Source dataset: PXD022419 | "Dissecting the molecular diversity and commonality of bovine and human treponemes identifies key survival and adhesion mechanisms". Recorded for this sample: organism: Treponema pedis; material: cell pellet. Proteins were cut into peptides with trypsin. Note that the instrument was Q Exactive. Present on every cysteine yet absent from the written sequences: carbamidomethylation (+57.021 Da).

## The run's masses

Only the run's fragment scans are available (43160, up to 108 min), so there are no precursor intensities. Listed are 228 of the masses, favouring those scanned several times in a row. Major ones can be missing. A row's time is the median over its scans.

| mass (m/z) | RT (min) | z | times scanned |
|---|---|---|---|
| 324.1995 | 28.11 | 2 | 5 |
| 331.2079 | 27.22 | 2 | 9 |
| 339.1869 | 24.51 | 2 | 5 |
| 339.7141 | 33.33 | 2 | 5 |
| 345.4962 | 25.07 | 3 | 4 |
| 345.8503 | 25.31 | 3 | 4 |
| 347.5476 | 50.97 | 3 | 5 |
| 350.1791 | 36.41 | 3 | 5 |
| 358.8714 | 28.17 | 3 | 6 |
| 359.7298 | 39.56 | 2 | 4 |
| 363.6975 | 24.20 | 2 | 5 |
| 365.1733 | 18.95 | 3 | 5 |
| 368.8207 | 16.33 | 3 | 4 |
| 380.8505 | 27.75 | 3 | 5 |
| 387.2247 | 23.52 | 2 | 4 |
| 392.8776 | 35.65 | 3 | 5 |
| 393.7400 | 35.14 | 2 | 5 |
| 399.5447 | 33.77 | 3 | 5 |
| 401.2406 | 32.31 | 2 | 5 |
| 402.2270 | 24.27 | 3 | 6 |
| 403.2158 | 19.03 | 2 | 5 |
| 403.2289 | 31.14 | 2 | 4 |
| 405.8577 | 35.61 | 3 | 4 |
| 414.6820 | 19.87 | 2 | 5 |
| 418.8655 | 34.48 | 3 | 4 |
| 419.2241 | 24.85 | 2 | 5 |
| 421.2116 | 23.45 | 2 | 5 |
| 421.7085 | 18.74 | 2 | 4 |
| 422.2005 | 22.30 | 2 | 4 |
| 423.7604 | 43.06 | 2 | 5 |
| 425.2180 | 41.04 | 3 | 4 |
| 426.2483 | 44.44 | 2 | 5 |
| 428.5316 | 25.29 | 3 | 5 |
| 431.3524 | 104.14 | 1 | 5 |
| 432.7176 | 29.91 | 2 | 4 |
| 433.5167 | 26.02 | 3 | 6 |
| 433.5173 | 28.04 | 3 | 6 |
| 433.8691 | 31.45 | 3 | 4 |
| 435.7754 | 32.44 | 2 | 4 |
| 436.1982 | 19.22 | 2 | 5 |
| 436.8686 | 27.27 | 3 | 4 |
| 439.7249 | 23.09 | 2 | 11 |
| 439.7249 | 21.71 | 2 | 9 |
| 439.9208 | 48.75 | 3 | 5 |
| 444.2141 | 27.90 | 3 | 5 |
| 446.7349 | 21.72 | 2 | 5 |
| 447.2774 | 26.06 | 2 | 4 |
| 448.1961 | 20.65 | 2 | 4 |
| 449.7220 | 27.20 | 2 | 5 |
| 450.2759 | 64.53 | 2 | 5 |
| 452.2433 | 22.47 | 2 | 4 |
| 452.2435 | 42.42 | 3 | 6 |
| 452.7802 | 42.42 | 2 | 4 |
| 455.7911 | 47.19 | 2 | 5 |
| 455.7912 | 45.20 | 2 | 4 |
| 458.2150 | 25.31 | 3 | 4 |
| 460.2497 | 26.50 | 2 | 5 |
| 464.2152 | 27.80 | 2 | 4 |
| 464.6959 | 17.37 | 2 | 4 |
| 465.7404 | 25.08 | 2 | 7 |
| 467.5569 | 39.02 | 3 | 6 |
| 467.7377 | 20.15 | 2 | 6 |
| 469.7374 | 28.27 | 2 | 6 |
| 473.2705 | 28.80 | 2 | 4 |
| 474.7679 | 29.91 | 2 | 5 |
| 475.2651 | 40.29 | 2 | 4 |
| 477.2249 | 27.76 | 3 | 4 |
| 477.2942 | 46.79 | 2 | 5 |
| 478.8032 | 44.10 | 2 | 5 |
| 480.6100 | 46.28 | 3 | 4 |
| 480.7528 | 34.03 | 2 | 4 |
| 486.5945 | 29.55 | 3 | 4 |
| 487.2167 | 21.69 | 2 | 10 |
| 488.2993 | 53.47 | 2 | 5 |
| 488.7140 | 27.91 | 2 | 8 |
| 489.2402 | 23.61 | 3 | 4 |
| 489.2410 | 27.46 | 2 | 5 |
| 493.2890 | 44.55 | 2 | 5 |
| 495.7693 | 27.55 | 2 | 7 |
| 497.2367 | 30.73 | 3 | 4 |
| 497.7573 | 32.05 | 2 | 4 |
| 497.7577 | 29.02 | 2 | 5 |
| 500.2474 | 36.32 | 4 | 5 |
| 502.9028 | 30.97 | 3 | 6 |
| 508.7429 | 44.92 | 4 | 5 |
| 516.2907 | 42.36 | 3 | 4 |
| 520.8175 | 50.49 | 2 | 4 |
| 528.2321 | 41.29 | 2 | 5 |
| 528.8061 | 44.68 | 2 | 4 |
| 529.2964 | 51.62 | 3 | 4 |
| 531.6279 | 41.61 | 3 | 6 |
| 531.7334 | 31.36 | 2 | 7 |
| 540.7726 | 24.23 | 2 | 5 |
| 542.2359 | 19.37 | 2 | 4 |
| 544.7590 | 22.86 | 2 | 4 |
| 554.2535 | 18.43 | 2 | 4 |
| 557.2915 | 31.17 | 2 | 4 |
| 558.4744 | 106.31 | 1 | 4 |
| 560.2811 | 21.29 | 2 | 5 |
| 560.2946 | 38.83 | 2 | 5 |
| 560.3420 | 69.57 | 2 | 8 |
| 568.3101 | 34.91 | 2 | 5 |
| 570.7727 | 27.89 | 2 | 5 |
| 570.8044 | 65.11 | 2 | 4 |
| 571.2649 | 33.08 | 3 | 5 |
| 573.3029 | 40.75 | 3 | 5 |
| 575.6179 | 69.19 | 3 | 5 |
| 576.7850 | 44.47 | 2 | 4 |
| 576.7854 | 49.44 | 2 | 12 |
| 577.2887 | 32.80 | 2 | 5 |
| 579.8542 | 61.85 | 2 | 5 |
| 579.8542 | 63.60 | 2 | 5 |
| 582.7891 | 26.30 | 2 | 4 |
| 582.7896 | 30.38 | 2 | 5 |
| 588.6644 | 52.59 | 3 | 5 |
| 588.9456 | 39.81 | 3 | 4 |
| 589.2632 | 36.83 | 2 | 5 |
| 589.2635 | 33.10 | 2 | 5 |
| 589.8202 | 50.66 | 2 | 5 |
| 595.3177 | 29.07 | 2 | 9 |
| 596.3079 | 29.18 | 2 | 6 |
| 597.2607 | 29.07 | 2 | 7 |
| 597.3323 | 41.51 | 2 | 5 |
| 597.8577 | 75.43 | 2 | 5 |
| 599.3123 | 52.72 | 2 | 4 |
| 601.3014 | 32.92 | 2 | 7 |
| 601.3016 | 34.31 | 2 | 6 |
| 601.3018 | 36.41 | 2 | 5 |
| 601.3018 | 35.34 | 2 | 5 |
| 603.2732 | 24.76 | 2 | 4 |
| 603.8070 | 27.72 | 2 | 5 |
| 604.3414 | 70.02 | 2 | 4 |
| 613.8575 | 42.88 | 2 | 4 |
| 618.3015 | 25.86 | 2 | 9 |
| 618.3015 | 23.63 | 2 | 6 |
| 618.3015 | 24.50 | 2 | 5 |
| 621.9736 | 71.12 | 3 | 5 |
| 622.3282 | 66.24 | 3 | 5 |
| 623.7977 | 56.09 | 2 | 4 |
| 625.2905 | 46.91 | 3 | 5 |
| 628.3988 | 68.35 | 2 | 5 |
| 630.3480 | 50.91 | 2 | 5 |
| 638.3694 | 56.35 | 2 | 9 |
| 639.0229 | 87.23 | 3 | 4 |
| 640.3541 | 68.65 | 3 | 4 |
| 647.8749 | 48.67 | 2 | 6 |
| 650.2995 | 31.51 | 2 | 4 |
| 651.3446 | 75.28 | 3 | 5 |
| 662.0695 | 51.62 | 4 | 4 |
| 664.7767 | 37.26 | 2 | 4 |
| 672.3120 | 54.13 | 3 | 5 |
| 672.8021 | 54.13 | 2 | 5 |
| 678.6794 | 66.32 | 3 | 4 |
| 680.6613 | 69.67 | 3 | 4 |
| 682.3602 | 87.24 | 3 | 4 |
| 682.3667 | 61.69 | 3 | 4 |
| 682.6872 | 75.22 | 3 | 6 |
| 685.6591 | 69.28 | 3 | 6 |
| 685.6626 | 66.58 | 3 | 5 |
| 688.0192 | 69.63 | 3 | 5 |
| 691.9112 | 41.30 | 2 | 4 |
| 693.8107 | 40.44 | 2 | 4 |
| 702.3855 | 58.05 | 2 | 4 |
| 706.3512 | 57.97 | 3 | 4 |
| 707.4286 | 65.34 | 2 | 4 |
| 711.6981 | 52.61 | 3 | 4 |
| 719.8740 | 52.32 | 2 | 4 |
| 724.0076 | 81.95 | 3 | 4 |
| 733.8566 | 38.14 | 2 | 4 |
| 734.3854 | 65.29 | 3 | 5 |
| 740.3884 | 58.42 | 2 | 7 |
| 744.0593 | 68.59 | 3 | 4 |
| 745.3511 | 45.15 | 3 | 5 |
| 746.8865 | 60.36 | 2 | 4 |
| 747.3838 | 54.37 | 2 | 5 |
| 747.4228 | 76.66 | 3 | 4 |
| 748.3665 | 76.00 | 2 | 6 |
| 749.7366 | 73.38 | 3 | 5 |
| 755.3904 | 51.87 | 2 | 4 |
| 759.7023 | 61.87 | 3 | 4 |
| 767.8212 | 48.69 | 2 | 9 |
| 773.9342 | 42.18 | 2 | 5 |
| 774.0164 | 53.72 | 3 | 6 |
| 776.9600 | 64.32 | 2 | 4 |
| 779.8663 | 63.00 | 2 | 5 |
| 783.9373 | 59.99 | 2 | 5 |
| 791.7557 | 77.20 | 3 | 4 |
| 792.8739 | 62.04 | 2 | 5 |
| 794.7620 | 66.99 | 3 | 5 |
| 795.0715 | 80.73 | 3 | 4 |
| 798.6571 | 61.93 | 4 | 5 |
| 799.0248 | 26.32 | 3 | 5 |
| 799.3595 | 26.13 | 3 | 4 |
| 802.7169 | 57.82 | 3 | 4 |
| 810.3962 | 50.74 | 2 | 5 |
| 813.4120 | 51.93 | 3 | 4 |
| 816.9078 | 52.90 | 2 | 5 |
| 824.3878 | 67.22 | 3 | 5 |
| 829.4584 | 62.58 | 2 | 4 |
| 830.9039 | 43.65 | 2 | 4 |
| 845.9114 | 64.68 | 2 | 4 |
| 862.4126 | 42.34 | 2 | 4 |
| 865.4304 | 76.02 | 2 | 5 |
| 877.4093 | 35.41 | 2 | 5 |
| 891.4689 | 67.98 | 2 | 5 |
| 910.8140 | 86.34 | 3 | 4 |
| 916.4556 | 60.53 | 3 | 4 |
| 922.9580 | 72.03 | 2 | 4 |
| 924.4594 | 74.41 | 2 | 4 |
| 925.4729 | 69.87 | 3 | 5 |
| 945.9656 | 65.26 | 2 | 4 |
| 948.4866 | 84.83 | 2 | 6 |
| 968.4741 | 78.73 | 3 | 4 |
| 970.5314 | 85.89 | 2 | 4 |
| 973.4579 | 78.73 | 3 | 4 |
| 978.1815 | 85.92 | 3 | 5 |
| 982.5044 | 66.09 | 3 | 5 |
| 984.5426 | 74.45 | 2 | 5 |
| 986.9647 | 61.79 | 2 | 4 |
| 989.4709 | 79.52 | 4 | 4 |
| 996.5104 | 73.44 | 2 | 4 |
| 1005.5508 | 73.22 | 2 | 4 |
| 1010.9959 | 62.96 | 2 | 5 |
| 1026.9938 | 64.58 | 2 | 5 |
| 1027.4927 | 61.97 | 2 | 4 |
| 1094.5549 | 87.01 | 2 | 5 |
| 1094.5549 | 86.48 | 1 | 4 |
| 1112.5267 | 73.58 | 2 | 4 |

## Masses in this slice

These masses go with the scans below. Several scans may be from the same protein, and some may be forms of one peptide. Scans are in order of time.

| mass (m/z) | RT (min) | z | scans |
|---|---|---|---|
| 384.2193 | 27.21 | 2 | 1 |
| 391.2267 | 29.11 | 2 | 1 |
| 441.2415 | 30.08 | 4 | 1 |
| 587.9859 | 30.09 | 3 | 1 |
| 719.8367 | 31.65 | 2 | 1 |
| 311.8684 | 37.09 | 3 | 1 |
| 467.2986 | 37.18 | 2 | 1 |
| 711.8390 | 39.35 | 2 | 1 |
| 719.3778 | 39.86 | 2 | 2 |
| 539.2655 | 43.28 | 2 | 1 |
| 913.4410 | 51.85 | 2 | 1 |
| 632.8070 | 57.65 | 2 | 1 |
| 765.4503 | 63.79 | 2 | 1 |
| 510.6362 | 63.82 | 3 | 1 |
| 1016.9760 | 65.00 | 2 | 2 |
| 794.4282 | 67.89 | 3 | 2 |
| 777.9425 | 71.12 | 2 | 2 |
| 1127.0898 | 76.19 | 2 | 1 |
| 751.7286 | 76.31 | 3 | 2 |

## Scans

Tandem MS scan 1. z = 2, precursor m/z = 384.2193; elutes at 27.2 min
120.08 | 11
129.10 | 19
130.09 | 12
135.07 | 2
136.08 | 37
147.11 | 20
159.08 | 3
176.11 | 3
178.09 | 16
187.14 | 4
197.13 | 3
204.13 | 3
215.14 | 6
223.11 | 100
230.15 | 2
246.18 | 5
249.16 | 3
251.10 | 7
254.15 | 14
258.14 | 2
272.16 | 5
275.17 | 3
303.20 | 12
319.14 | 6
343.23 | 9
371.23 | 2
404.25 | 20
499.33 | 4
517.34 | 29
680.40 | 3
Ions assigned: 147.11: y1; 246.18: y2; 303.20: y3; 404.25: y4; 517.34: y5; 680.40: y6; 251.10: b2; 129.10: y1-18; 130.09: y1-17; 499.33: y5-18; 223.11: a2; 159.08: internal TG; 187.14: internal LT-28; 197.13: internal LT-18; 215.14: internal LT; 254.15: internal LTG-18; 258.14: internal TGV; 272.16: internal LTG; 371.23: internal LTGV; 136.08: imm Y
ID: SYLTGVK
Estimated confidence: 0.99
Source protein: Trypsin domain-containing protein (TPE_2799, S6A5D3, Treponema pedis)

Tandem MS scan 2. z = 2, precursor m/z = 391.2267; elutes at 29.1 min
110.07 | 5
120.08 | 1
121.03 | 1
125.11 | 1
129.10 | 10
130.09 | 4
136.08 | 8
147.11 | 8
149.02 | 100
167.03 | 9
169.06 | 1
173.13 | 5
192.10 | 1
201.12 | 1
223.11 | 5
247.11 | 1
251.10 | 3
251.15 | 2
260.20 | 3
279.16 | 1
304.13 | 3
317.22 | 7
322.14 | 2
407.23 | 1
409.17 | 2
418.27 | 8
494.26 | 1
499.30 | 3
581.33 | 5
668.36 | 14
Ions assigned: 147.11: y1; 260.20: y2; 317.22: y3; 418.27: y4; 581.33: y5; 668.36: y6; 201.12: b2; 129.10: y1-18; 130.09: y1-17; 173.13: a2; 304.13: internal YTG-18; 322.14: internal YTG; 409.17: internal SYTG; 136.08: imm Y
ID: LSYTGLK
Estimated confidence: 0.99
Source protein: Trypsin domain-containing protein (TPE_2799, S6A5D3, Treponema pedis)

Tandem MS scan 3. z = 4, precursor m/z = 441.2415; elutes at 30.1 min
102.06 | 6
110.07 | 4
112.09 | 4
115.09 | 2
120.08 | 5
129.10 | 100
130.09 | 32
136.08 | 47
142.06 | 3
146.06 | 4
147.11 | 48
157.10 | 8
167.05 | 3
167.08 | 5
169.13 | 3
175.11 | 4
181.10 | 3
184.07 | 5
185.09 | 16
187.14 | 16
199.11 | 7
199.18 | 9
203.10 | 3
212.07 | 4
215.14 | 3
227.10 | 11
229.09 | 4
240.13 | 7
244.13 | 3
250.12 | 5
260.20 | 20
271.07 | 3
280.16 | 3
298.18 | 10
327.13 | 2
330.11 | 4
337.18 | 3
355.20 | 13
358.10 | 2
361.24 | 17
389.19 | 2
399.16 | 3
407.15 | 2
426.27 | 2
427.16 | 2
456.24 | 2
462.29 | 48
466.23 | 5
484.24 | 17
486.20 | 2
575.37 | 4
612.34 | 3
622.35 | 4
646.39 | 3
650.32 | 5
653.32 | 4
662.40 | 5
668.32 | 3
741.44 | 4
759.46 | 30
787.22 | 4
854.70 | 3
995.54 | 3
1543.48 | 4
Ions assigned: 147.11: y1; 260.20: y2; 361.24: y3; 462.29: y4; 575.37: y5; 662.40: y6; 759.46: y7; 229.09: b2; 129.10: y1-18; 130.09: y1-17; 212.07: b2-17; 157.10: internal PS-28; 167.08: internal PS-18; 175.11: internal TT-28; 185.09: internal PS; 187.14: internal IT-28; 199.11: internal PE-28; 203.10: internal TT; 215.14: internal IT; 227.10: internal PE; 280.16: internal PSI-18; 298.18: internal PSI; 355.20: internal KPE; 484.24: internal PEKE; 102.06: imm E; 136.08: imm Y
ID: NNYKPEKEPSITTLK
Estimated confidence: 0.99
Source protein: Trypsin domain-containing protein (TPE_2799, S6A5D3, Treponema pedis)

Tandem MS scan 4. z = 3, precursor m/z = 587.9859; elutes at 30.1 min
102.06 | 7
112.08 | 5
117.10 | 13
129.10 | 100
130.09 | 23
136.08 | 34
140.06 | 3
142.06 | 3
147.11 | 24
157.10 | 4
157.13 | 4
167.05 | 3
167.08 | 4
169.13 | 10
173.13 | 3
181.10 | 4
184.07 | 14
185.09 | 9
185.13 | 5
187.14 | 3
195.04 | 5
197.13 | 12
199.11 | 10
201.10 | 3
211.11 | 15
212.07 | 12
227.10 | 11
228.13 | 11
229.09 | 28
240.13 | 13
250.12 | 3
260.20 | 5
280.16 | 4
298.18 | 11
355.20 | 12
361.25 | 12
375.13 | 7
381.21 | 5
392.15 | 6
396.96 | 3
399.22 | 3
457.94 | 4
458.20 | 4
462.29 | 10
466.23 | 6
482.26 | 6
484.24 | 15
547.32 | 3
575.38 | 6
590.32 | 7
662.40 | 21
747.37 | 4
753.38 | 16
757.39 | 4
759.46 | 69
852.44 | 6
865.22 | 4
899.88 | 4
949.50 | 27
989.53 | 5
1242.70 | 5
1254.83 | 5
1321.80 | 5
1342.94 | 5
Same neutral mass as scan 3, in a different charge state and at about the same time. Recurring here: scan 3's b2, y1, y2, y3, y4, y5, y6 and y7.
Ions assigned: 147.11: y1; 260.20: y2; 361.25: y3; 462.29: y4; 575.38: y5; 662.40: y6; 759.46: y7; 1242.70: y11; 229.09: b2; 392.15: b3; 129.10: y1-18; 130.09: y1-17; 212.07: b2-17; 375.13: b3-17; 201.10: a2; 280.16: internal PSI-18; 298.18: internal PSI; 355.20: internal KPE; 399.22: internal PSIT; 484.24: internal PEKE; 102.06: imm E; 136.08: imm Y
ID: NNYKPEKEPSITTLK
Estimated confidence: 0.99
Source protein: Trypsin domain-containing protein (TPE_2799, S6A5D3, Treponema pedis)

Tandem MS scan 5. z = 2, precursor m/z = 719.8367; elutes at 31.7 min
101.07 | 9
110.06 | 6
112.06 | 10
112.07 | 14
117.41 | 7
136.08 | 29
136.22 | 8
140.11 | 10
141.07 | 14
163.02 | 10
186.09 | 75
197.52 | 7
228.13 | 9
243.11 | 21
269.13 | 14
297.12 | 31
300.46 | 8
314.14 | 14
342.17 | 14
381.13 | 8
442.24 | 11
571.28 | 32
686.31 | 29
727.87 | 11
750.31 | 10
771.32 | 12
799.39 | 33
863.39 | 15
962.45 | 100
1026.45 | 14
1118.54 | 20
Ions assigned: 750.31: y6; 863.39: y7; 1026.45: y8; 186.09: b2; 314.14: b4; 342.17: y3-17; 571.28: y5-64; 686.31: y6-64; 799.39: y7-64; 962.45: y8-64; 1118.54: y10-64; 297.12: b4-17; 228.13: internal AGV; 243.11: internal NAG; 136.08: imm Y
ID: ANAGVYIDEM(ox)PSR
Estimated confidence: 0.90
Source protein: Trypsin domain-containing protein (TPE_2799, S6A5D3, Treponema pedis)

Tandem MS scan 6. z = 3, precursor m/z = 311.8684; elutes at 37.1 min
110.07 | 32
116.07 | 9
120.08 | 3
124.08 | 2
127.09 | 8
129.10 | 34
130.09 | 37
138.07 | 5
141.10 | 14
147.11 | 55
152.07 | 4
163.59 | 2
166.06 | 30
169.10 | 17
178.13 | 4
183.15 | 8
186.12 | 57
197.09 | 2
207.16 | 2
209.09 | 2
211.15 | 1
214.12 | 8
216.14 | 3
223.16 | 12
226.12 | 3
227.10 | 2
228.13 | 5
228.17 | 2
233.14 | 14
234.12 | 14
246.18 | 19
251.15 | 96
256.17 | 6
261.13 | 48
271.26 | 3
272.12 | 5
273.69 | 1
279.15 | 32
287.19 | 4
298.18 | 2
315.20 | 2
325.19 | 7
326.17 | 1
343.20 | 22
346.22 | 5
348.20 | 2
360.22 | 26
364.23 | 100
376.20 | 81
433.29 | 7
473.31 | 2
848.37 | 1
Ions assigned: 147.11: y1; 246.18: y2; 360.22: y3; 473.31: y4; 251.15: b2; 364.23: b3; 129.10: y1-18; 130.09: y1-17; 228.17: y2-18; 343.20: y3-17; 233.14: b2-18; 346.22: b3-18; 223.16: a2; 183.15: internal LP-28; 186.12: internal NV-28; 211.15: internal LP; 214.12: internal NV; 228.13: internal IN; 325.19: internal PIN; 348.20: internal HLP; 110.07: imm H
ID: IHLPINVK
Estimated confidence: 0.99
Source protein: Trypsin domain-containing protein (TPE_2799, S6A5D3, Treponema pedis)

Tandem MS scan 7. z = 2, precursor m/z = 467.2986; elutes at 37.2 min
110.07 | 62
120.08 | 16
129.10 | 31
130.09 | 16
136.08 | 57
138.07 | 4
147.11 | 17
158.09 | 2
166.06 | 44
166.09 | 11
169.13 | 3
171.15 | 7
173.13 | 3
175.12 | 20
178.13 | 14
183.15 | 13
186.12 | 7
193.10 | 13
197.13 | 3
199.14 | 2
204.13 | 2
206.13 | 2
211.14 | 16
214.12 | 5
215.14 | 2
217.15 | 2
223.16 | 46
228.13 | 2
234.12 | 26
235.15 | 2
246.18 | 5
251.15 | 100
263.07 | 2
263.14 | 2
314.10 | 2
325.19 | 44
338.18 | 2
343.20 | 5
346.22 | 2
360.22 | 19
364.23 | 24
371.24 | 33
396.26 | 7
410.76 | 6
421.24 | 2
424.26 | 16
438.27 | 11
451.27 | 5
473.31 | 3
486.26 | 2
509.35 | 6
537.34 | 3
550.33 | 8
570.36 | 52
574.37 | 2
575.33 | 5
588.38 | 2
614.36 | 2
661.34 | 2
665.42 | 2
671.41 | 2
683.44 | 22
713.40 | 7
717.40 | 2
The same neutral mass as scan 6, in a different charge state and at about the same time. Shared peaks include that scan's b2, b3, y1, y2, y3 and y4.
Ions assigned: 147.11: y1; 246.18: y2; 360.22: y3; 473.31: y4; 570.36: y5; 683.44: y6; 410.76: y7^2+; 251.15: b2; 364.23: b3; 574.37: b5; 129.10: y1-18; 130.09: y1-17; 343.20: y3-17; 346.22: b3-18; 223.16: a2; 183.15: internal LP-28; 186.12: internal NV-28; 211.14: internal LP; 214.12: internal NV; 228.13: internal IN; 325.19: internal PIN; 424.26: internal PINV; 438.27: internal LPIN; 110.07: imm H
ID: IHLPINVK
Estimated confidence: 0.99
Source protein: Trypsin domain-containing protein (TPE_2799, S6A5D3, Treponema pedis)

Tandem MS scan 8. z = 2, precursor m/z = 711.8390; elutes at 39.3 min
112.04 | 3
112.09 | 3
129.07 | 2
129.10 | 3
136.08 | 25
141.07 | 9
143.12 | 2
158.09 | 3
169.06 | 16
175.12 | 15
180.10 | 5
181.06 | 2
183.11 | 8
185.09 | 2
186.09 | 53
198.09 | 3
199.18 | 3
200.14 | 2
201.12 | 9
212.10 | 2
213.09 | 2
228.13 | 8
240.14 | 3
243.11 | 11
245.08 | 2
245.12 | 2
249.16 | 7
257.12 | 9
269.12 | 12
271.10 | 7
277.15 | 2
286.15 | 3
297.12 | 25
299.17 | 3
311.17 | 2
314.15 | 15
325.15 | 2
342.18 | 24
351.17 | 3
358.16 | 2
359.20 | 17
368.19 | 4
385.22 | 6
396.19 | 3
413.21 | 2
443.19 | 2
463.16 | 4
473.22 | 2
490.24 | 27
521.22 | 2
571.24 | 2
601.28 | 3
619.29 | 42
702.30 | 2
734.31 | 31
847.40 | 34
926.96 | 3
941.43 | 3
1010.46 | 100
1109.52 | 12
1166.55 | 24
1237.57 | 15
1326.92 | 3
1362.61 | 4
Compared with scan 5, the neutral mass is about 16.00 Da lighter. Shared peaks include scan 5's b2 and b4. Shifted by that mass: scan 5's y6 to 734.31, y7 to 847.40, y8 to 1010.46.
Ions assigned: 175.12: y1; 359.20: y3; 490.24: y4; 619.29: y5; 734.31: y6; 847.40: y7; 1010.46: y8; 1109.52: y9; 1166.55: y10; 186.09: b2; 257.12: b3; 314.15: b4; 413.21: b5; 245.12: y2-17; 342.18: y3-17; 473.22: y4-17; 601.28: y5-18; 169.06: b2-17; 297.12: b4-17; 396.19: b5-17; 158.09: a2; 286.15: a4; 385.22: a5; 129.07: internal AG; 185.09: internal PS; 228.13: internal AGV; 243.11: internal NAG; 245.08: internal DE; 249.16: internal YI-28; 277.15: internal YI; 358.16: internal IDE; 112.09: imm R-17; 136.08: imm Y
ID: ANAGVYIDEMPSR
Estimated confidence: 0.99
Source protein: Trypsin domain-containing protein (TPE_2799, S6A5D3, Treponema pedis)

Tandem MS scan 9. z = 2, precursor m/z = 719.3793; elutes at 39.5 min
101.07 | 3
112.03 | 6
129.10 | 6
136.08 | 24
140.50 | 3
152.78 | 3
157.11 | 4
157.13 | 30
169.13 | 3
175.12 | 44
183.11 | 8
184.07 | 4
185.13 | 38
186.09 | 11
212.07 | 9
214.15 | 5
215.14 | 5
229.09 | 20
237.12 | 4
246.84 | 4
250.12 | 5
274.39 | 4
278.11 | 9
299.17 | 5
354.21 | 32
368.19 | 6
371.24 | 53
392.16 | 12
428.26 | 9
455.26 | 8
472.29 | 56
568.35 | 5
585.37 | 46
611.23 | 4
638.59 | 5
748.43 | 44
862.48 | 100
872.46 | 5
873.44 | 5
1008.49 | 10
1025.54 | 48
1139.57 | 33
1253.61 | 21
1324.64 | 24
Ions assigned: 175.12: y1; 371.24: y3; 472.29: y4; 585.37: y5; 748.43: y6; 862.48: y7; 1025.54: y8; 1139.57: y9; 1253.61: y10; 1324.64: y11; 185.13: b2; 299.17: b3; 157.11: y1-18; 354.21: y3-17; 455.26: y4-17; 568.35: y5-17; 157.13: a2; 186.09: internal AN; 215.14: internal IT; 229.09: internal NN; 250.12: internal NY-28; 278.11: internal NY; 392.16: internal NNY; 136.08: imm Y
ID: IANNYNYITPVR
Estimated confidence: 0.99
Source protein: HEAT repeat domain-containing protein (TPE_2203, S5ZPW6, Treponema pedis)

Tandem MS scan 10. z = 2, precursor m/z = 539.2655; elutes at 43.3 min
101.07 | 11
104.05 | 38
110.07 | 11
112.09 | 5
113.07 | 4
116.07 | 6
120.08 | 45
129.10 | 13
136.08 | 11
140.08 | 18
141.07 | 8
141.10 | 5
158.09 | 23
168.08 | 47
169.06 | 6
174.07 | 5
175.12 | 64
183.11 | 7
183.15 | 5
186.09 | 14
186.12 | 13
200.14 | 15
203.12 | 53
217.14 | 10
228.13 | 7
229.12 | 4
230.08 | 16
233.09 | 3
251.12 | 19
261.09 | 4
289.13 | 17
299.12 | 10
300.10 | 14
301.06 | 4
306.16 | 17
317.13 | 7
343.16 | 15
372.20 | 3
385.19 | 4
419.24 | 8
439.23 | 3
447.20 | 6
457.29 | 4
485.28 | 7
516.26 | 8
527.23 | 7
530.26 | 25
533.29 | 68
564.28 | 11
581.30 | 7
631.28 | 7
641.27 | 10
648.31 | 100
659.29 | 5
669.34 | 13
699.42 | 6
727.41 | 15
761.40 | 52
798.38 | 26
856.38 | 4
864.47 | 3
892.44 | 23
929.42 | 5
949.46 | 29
Ions assigned: 175.12: y1; 306.16: y2; 419.24: y3; 533.29: y4; 648.31: y5; 761.40: y6; 892.44: y7; 949.46: y8; 186.09: b2; 317.13: b3; 659.29: b6; 516.26: y4-17; 631.28: y5-17; 372.20: y6-18^2+; 168.08: b2-18; 169.06: b2-17; 299.12: b3-18; 300.10: b3-17; 527.23: b5-18; 641.27: b6-18; 101.07: a1; 158.09: a2; 289.13: a3; 530.26: precursor-18^2+; 200.14: internal NI-28; 228.13: internal NI; 229.12: internal ID; 230.08: internal DN; 343.16: internal IDN; 104.05: imm M; 112.09: imm R-17
ID: QGMIDNIMR
Estimated confidence: 0.99
Source protein: HEAT repeat domain-containing protein (TPE_2203, S5ZPW6, Treponema pedis)

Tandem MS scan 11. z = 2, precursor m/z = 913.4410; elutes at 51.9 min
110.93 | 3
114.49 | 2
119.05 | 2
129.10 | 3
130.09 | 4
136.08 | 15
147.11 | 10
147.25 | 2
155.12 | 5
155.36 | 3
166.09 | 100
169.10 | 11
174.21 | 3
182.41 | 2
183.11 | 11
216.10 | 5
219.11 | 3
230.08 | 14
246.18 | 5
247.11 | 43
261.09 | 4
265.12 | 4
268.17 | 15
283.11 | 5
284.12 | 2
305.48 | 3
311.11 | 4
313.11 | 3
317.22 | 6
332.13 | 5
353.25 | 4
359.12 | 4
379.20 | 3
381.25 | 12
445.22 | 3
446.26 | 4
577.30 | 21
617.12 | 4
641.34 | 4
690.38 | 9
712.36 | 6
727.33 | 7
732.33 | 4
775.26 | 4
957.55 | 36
Ions assigned: 147.11: y1; 246.18: y2; 317.22: y3; 446.26: y4; 577.30: y5; 957.55: y9; 247.11: b2; 129.10: y1-18; 130.09: y1-17; 183.11: b2-64; 219.11: a2; 268.17: internal PAV; 332.13: internal MEA; 359.12: internal DNE; 381.25: internal PAVI; 641.34: internal PAVIME; 136.08: imm Y
ID: VM(ox)YTDNEPAVIMEAVK
Estimated confidence: 0.99
Source protein: HEAT repeat domain-containing protein (TPE_2203, S5ZPW6, Treponema pedis)

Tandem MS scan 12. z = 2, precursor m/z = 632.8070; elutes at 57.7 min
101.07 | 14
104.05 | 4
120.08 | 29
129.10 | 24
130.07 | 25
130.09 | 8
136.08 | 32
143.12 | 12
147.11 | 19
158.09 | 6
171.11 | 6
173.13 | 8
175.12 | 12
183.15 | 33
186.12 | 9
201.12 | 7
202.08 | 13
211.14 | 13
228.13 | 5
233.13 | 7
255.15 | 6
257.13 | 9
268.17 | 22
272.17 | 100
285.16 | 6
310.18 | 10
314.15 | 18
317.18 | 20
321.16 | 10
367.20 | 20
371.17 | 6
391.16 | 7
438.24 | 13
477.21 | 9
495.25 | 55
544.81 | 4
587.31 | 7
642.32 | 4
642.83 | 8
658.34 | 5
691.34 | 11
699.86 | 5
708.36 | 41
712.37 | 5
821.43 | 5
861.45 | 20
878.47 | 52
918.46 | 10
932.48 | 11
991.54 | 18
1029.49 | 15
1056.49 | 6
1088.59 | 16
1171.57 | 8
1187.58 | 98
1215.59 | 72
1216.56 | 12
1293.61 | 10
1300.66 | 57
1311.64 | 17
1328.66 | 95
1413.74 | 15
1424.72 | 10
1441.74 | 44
Ions assigned: 147.11: y1; 691.34: y5; 861.45: y7; 932.48: y8; 202.08: b3; 129.10: y1-18; 130.09: y1-17; 104.05: imm M; 120.08: imm F; 136.08: imm Y
ID: SGGMAGLFYSFK
Estimated confidence: 0.90
Source protein: Trypsin domain-containing protein (TPE_2799, S6A5D3, Treponema pedis)

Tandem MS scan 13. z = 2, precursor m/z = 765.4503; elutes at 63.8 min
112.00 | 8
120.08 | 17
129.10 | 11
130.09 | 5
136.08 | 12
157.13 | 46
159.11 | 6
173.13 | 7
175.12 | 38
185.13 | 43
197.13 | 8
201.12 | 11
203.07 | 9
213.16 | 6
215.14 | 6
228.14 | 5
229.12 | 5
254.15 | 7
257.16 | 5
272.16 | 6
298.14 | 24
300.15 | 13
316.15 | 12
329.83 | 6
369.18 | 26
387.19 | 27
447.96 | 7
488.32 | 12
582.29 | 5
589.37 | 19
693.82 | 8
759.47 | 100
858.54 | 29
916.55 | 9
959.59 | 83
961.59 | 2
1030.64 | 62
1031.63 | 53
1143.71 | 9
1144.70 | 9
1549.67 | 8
Ions assigned: 175.12: y1; 488.32: y4; 589.37: y5; 759.47: y7; 858.54: y8; 959.59: y9; 1030.64: y10; 1143.71: y11; 185.13: b2; 300.15: b3; 387.19: b4; 257.16: y2-17; 369.18: b4-18; 157.13: a2; 272.16: a3; 173.13: internal SL-28; 197.13: internal LT-18; 201.12: internal SL; 203.07: internal DS; 215.14: internal LT; 229.12: internal LD; 298.14: internal LDS-18; 316.15: internal LDS
ID: ALDSLATVGLTTLVR
Estimated confidence: 0.99
Source protein: HEAT repeat domain-containing protein (TPE_2203, S5ZPW6, Treponema pedis)

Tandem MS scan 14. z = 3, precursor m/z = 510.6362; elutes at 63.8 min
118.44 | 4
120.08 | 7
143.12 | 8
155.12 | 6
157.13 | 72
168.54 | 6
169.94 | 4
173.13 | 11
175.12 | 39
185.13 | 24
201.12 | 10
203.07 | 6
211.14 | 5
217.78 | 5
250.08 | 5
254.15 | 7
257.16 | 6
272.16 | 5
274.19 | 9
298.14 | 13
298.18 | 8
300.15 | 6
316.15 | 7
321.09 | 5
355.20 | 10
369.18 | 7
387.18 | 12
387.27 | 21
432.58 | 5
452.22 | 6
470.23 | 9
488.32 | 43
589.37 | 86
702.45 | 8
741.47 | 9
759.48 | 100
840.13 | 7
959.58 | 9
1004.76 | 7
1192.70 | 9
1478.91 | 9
The same neutral mass as scan 13, at another charge and at about the same time. Recurring here: that scan's b2, b3, b4, y1, y4, y5, y7 and y9.
Ions assigned: 175.12: y1; 274.19: y2; 387.27: y3; 488.32: y4; 589.37: y5; 702.45: y6; 759.48: y7; 959.58: y9; 185.13: b2; 300.15: b3; 387.18: b4; 257.16: y2-17; 741.47: y7-18; 369.18: b4-18; 157.13: a2; 272.16: a3; 173.13: internal SL-28; 201.12: internal SL; 203.07: internal DS; 298.14: internal LDS-18; 316.15: internal LDS
ID: ALDSLATVGLTTLVR
Estimated confidence: 0.99
Source protein: HEAT repeat domain-containing protein (TPE_2203, S5ZPW6, Treponema pedis)

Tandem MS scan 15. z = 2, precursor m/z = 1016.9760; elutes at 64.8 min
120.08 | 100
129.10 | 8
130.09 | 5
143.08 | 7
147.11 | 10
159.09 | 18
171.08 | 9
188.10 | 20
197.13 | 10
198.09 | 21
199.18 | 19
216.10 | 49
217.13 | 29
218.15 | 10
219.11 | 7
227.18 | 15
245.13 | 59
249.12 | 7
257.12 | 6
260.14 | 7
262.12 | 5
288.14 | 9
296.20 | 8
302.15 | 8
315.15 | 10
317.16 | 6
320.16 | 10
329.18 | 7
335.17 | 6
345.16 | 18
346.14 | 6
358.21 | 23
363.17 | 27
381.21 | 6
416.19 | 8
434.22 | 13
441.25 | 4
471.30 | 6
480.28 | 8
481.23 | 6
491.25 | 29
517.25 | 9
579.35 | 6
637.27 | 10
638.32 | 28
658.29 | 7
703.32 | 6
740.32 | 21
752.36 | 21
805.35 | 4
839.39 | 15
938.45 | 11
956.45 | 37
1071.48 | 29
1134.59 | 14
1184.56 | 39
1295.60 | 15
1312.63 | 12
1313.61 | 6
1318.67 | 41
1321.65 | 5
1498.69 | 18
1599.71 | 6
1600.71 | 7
Ions assigned: 147.11: y1; 218.15: y2; 491.25: y5; 638.32: y6; 752.36: y7; 956.45: y9; 1071.48: y10; 1184.56: y11; 1312.63: y12; 1498.69: y13; 216.10: b2; 363.17: b3; 1599.71: b14; 129.10: y1-18; 130.09: y1-17; 329.18: y3-18; 1295.60: y12-17; 198.09: b2-18; 345.16: b3-18; 346.14: b3-17; 416.19: b4-18; 517.25: b5-18; 703.32: b6-18; 188.10: a2; 335.17: a3; 219.11: internal FA; 249.12: internal TF; 260.14: internal TW-28; 262.12: internal FN; 288.14: internal TW; 302.15: internal TFA-18; 315.15: internal WQ; 320.16: internal TFA; 120.08: imm F; 159.09: imm W; 1600.71: b14 isotope
ID: NTFATWQLDGFNFGSEAK
Estimated confidence: 0.99
Source protein: Trypsin domain-containing protein (TPE_2799, S6A5D3, Treponema pedis)
Likely also present: ILEPFLPSPVVVGSDGNYK, charge 2, m/z 1016.05; its peaks: 227.18: b2; 740.32: y7; 839.39: y8; 1134.59: y11; 1318.67: y13

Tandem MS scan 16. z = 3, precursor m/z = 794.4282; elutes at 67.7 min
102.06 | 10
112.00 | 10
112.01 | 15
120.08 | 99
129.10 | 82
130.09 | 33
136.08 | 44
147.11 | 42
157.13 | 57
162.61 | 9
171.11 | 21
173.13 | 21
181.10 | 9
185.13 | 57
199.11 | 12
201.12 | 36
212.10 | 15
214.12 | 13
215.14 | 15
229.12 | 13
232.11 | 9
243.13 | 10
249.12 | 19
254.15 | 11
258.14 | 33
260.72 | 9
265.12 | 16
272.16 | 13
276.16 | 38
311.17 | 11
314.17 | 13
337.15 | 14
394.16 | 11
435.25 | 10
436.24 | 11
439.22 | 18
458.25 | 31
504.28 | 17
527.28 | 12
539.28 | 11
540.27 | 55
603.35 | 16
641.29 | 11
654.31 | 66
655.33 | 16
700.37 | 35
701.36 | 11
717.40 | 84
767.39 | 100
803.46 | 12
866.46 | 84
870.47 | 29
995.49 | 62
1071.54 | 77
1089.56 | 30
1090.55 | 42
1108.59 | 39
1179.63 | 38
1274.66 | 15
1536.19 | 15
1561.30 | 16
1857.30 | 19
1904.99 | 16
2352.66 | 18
Ions assigned: 147.11: y1; 276.16: y2; 439.22: y3; 540.27: y4; 654.31: y5; 767.39: y6; 866.46: y7; 995.49: y8; 1108.59: y9; 1179.63: y10; 504.28: b4; 603.35: b5; 717.40: b6; 458.25: b8^2+; 1089.56: b10; 129.10: y1-18; 130.09: y1-17; 258.14: y2-18; 700.37: b6-17; 1071.54: b10-18; 157.13: internal LA-28; 171.11: internal PT-28; 173.13: internal SL-28; 181.10: internal PT-18; 185.13: internal LA; 199.11: internal PT; 201.12: internal SL; 212.10: internal NP; 214.12: internal VN; 215.14: internal LE-28; 229.12: internal DI; 243.13: internal LE; 254.15: internal SLA-18; 265.12: internal TY; 272.16: internal SLA; 311.17: internal VNP; 314.17: internal ALE; 102.06: imm E; 120.08: imm F; 136.08: imm Y
ID: KFDIVNPTSSLALEVLNTYEK
Estimated confidence: 0.99
Source protein: HEAT repeat domain-containing protein (TPE_2203, S5ZPW6, Treponema pedis)

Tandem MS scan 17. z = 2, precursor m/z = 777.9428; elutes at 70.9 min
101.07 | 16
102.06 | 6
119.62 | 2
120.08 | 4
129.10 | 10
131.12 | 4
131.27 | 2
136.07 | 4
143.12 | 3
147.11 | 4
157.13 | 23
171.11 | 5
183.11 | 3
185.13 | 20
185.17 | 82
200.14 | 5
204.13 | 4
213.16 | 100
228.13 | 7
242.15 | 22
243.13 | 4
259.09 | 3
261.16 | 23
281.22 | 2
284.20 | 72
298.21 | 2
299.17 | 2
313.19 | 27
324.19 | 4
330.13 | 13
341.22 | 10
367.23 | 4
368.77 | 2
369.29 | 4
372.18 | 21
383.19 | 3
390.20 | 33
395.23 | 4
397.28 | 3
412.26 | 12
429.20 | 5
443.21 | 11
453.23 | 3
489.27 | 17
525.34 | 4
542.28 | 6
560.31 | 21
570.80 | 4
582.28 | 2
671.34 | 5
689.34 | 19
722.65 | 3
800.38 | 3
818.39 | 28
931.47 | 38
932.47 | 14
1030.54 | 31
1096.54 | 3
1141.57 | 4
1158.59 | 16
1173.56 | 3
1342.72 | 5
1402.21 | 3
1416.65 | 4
Ions assigned: 147.11: y1; 204.13: y2; 261.16: y3; 390.20: y4; 489.27: y5; 560.31: y6; 689.34: y7; 818.39: y8; 931.47: y9; 1030.54: y10; 1342.72: y13; 213.16: b2; 284.20: b3; 397.28: b4; 525.34: b5; 129.10: y1-18; 372.18: y4-18; 671.34: y7-18; 800.38: y8-18; 1141.57: y11-17; 570.80: y11-18^2+; 185.17: a2; 369.29: a4; 143.12: internal VA-28; 157.13: internal AL-28; 171.11: internal VA; 185.13: internal AL; 200.14: internal QV-28; 228.13: internal QV; 242.15: internal LQ; 243.13: internal IE; 259.09: internal EE; 313.19: internal ALQ; 330.13: internal EEA; 341.22: internal LQV; 412.26: internal VALQ; 429.20: internal EEAV; 443.21: internal IEEA; 101.07: imm Q; 102.06: imm E
ID: LVALQVIEEAVEGGK
Estimated confidence: 0.99
Source protein: HEAT repeat domain-containing protein (TPE_2203, S5ZPW6, Treponema pedis)

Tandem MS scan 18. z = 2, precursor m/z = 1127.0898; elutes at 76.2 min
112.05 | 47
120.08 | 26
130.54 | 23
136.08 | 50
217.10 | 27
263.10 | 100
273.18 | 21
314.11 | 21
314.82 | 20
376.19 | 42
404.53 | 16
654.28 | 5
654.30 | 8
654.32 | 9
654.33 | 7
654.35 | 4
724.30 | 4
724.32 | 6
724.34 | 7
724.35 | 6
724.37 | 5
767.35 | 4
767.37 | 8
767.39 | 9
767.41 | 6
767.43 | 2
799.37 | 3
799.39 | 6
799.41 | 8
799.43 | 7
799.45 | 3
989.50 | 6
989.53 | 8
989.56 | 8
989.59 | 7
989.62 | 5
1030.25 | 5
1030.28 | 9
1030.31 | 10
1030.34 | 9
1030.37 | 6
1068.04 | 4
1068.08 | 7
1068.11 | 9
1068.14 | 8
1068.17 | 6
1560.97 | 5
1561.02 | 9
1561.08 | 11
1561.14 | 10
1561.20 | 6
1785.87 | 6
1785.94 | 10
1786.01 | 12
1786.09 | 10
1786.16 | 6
Compared with scan 16, the neutral mass is about 128.10 Da lighter. Recurring here: scan 16's y5 and y6. Shifted by that mass: scan 16's b4 to 376.19 (b3 here).
Ions assigned: 654.32: y5; 767.39: y6; 263.10: b2; 376.19: b3; 120.08: imm F; 136.08: imm Y
ID: FDIVNPTSSLALEVLNTYEK
Estimated confidence: 0.60
Source protein: HEAT repeat domain-containing protein (TPE_2203, S5ZPW6, Treponema pedis), if the peptide is right

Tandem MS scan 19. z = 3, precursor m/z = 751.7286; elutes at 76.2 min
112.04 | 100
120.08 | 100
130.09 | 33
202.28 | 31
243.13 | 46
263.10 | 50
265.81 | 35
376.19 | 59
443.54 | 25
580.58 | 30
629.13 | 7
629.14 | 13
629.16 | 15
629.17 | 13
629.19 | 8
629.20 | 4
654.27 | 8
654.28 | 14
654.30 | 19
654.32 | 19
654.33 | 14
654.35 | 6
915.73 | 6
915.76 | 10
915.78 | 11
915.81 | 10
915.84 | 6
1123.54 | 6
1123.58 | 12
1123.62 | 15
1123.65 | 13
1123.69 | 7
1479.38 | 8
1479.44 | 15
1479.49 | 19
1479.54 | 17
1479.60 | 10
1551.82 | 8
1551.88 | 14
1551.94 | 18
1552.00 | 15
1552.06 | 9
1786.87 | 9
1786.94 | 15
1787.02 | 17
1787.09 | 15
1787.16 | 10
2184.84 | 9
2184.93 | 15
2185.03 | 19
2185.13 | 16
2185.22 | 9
Ions assigned: 654.32: y5; 263.10: b2; 376.19: b3; 130.09: y1-17; 120.08: imm F
ID: FDIVNPTSSLALEVLNTYEK
Estimated confidence: 0.60
Source protein: HEAT repeat domain-containing protein (TPE_2203, S5ZPW6, Treponema pedis), if the peptide is right

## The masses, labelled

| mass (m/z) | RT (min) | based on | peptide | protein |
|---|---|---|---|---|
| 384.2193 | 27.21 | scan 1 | SYLTGVK | Trypsin domain-containing protein (S6A5D3) |
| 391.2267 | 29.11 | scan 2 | LSYTGLK | Trypsin domain-containing protein (S6A5D3) |
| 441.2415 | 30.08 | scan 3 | NNYKPEKEPSITTLK | Trypsin domain-containing protein (S6A5D3) |
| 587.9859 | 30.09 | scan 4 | NNYKPEKEPSITTLK | Trypsin domain-containing protein (S6A5D3) |
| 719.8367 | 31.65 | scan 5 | ANAGVYIDEM(ox)PSR | Trypsin domain-containing protein (S6A5D3) |
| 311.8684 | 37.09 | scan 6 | IHLPINVK | Trypsin domain-containing protein (S6A5D3) |
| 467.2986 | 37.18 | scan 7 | IHLPINVK | Trypsin domain-containing protein (S6A5D3) |
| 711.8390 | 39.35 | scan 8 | ANAGVYIDEMPSR | Trypsin domain-containing protein (S6A5D3) |
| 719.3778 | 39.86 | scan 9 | IANNYNYITPVR | HEAT repeat domain-containing protein (S5ZPW6) |
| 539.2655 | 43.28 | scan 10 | QGMIDNIMR | HEAT repeat domain-containing protein (S5ZPW6) |
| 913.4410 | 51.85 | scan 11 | VM(ox)YTDNEPAVIMEAVK | HEAT repeat domain-containing protein (S5ZPW6) |
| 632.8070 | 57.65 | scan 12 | SGGMAGLFYSFK | Trypsin domain-containing protein (S6A5D3) |
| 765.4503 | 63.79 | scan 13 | ALDSLATVGLTTLVR | HEAT repeat domain-containing protein (S5ZPW6) |
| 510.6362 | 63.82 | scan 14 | ALDSLATVGLTTLVR | HEAT repeat domain-containing protein (S5ZPW6) |
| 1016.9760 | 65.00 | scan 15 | NTFATWQLDGFNFGSEAK | Trypsin domain-containing protein (S6A5D3) |
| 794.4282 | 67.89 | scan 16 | KFDIVNPTSSLALEVLNTYEK | HEAT repeat domain-containing protein (S5ZPW6) |
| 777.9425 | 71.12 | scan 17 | LVALQVIEEAVEGGK | HEAT repeat domain-containing protein (S5ZPW6) |
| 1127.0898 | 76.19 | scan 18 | FDIVNPTSSLALEVLNTYEK (uncertain) | HEAT repeat domain-containing protein (S5ZPW6), if the peptide is right |
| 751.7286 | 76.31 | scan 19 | FDIVNPTSSLALEVLNTYEK (uncertain) | HEAT repeat domain-containing protein (S5ZPW6), if the peptide is right |

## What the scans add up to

- Scans 1, 2, 3, 4, 5, 6, 7, 8, 12 and 15: 7 peptides of Trypsin domain-containing protein (TPE_2799, S6A5D3, Treponema pedis). These scans cover residues 355-369, 395-412, 433-445, 450-456, 464-475, 512-519 and 569-575 of its 589 residues.
- Scans 9, 10, 11, 13, 14, 16 and 17: 6 peptides of HEAT repeat domain-containing protein (TPE_2203, S5ZPW6, Treponema pedis). These scans cover residues 53-67, 75-89, 124-139, 162-182 and 191-211 of its 230 residues. Scans 18 and 19 may belong here too.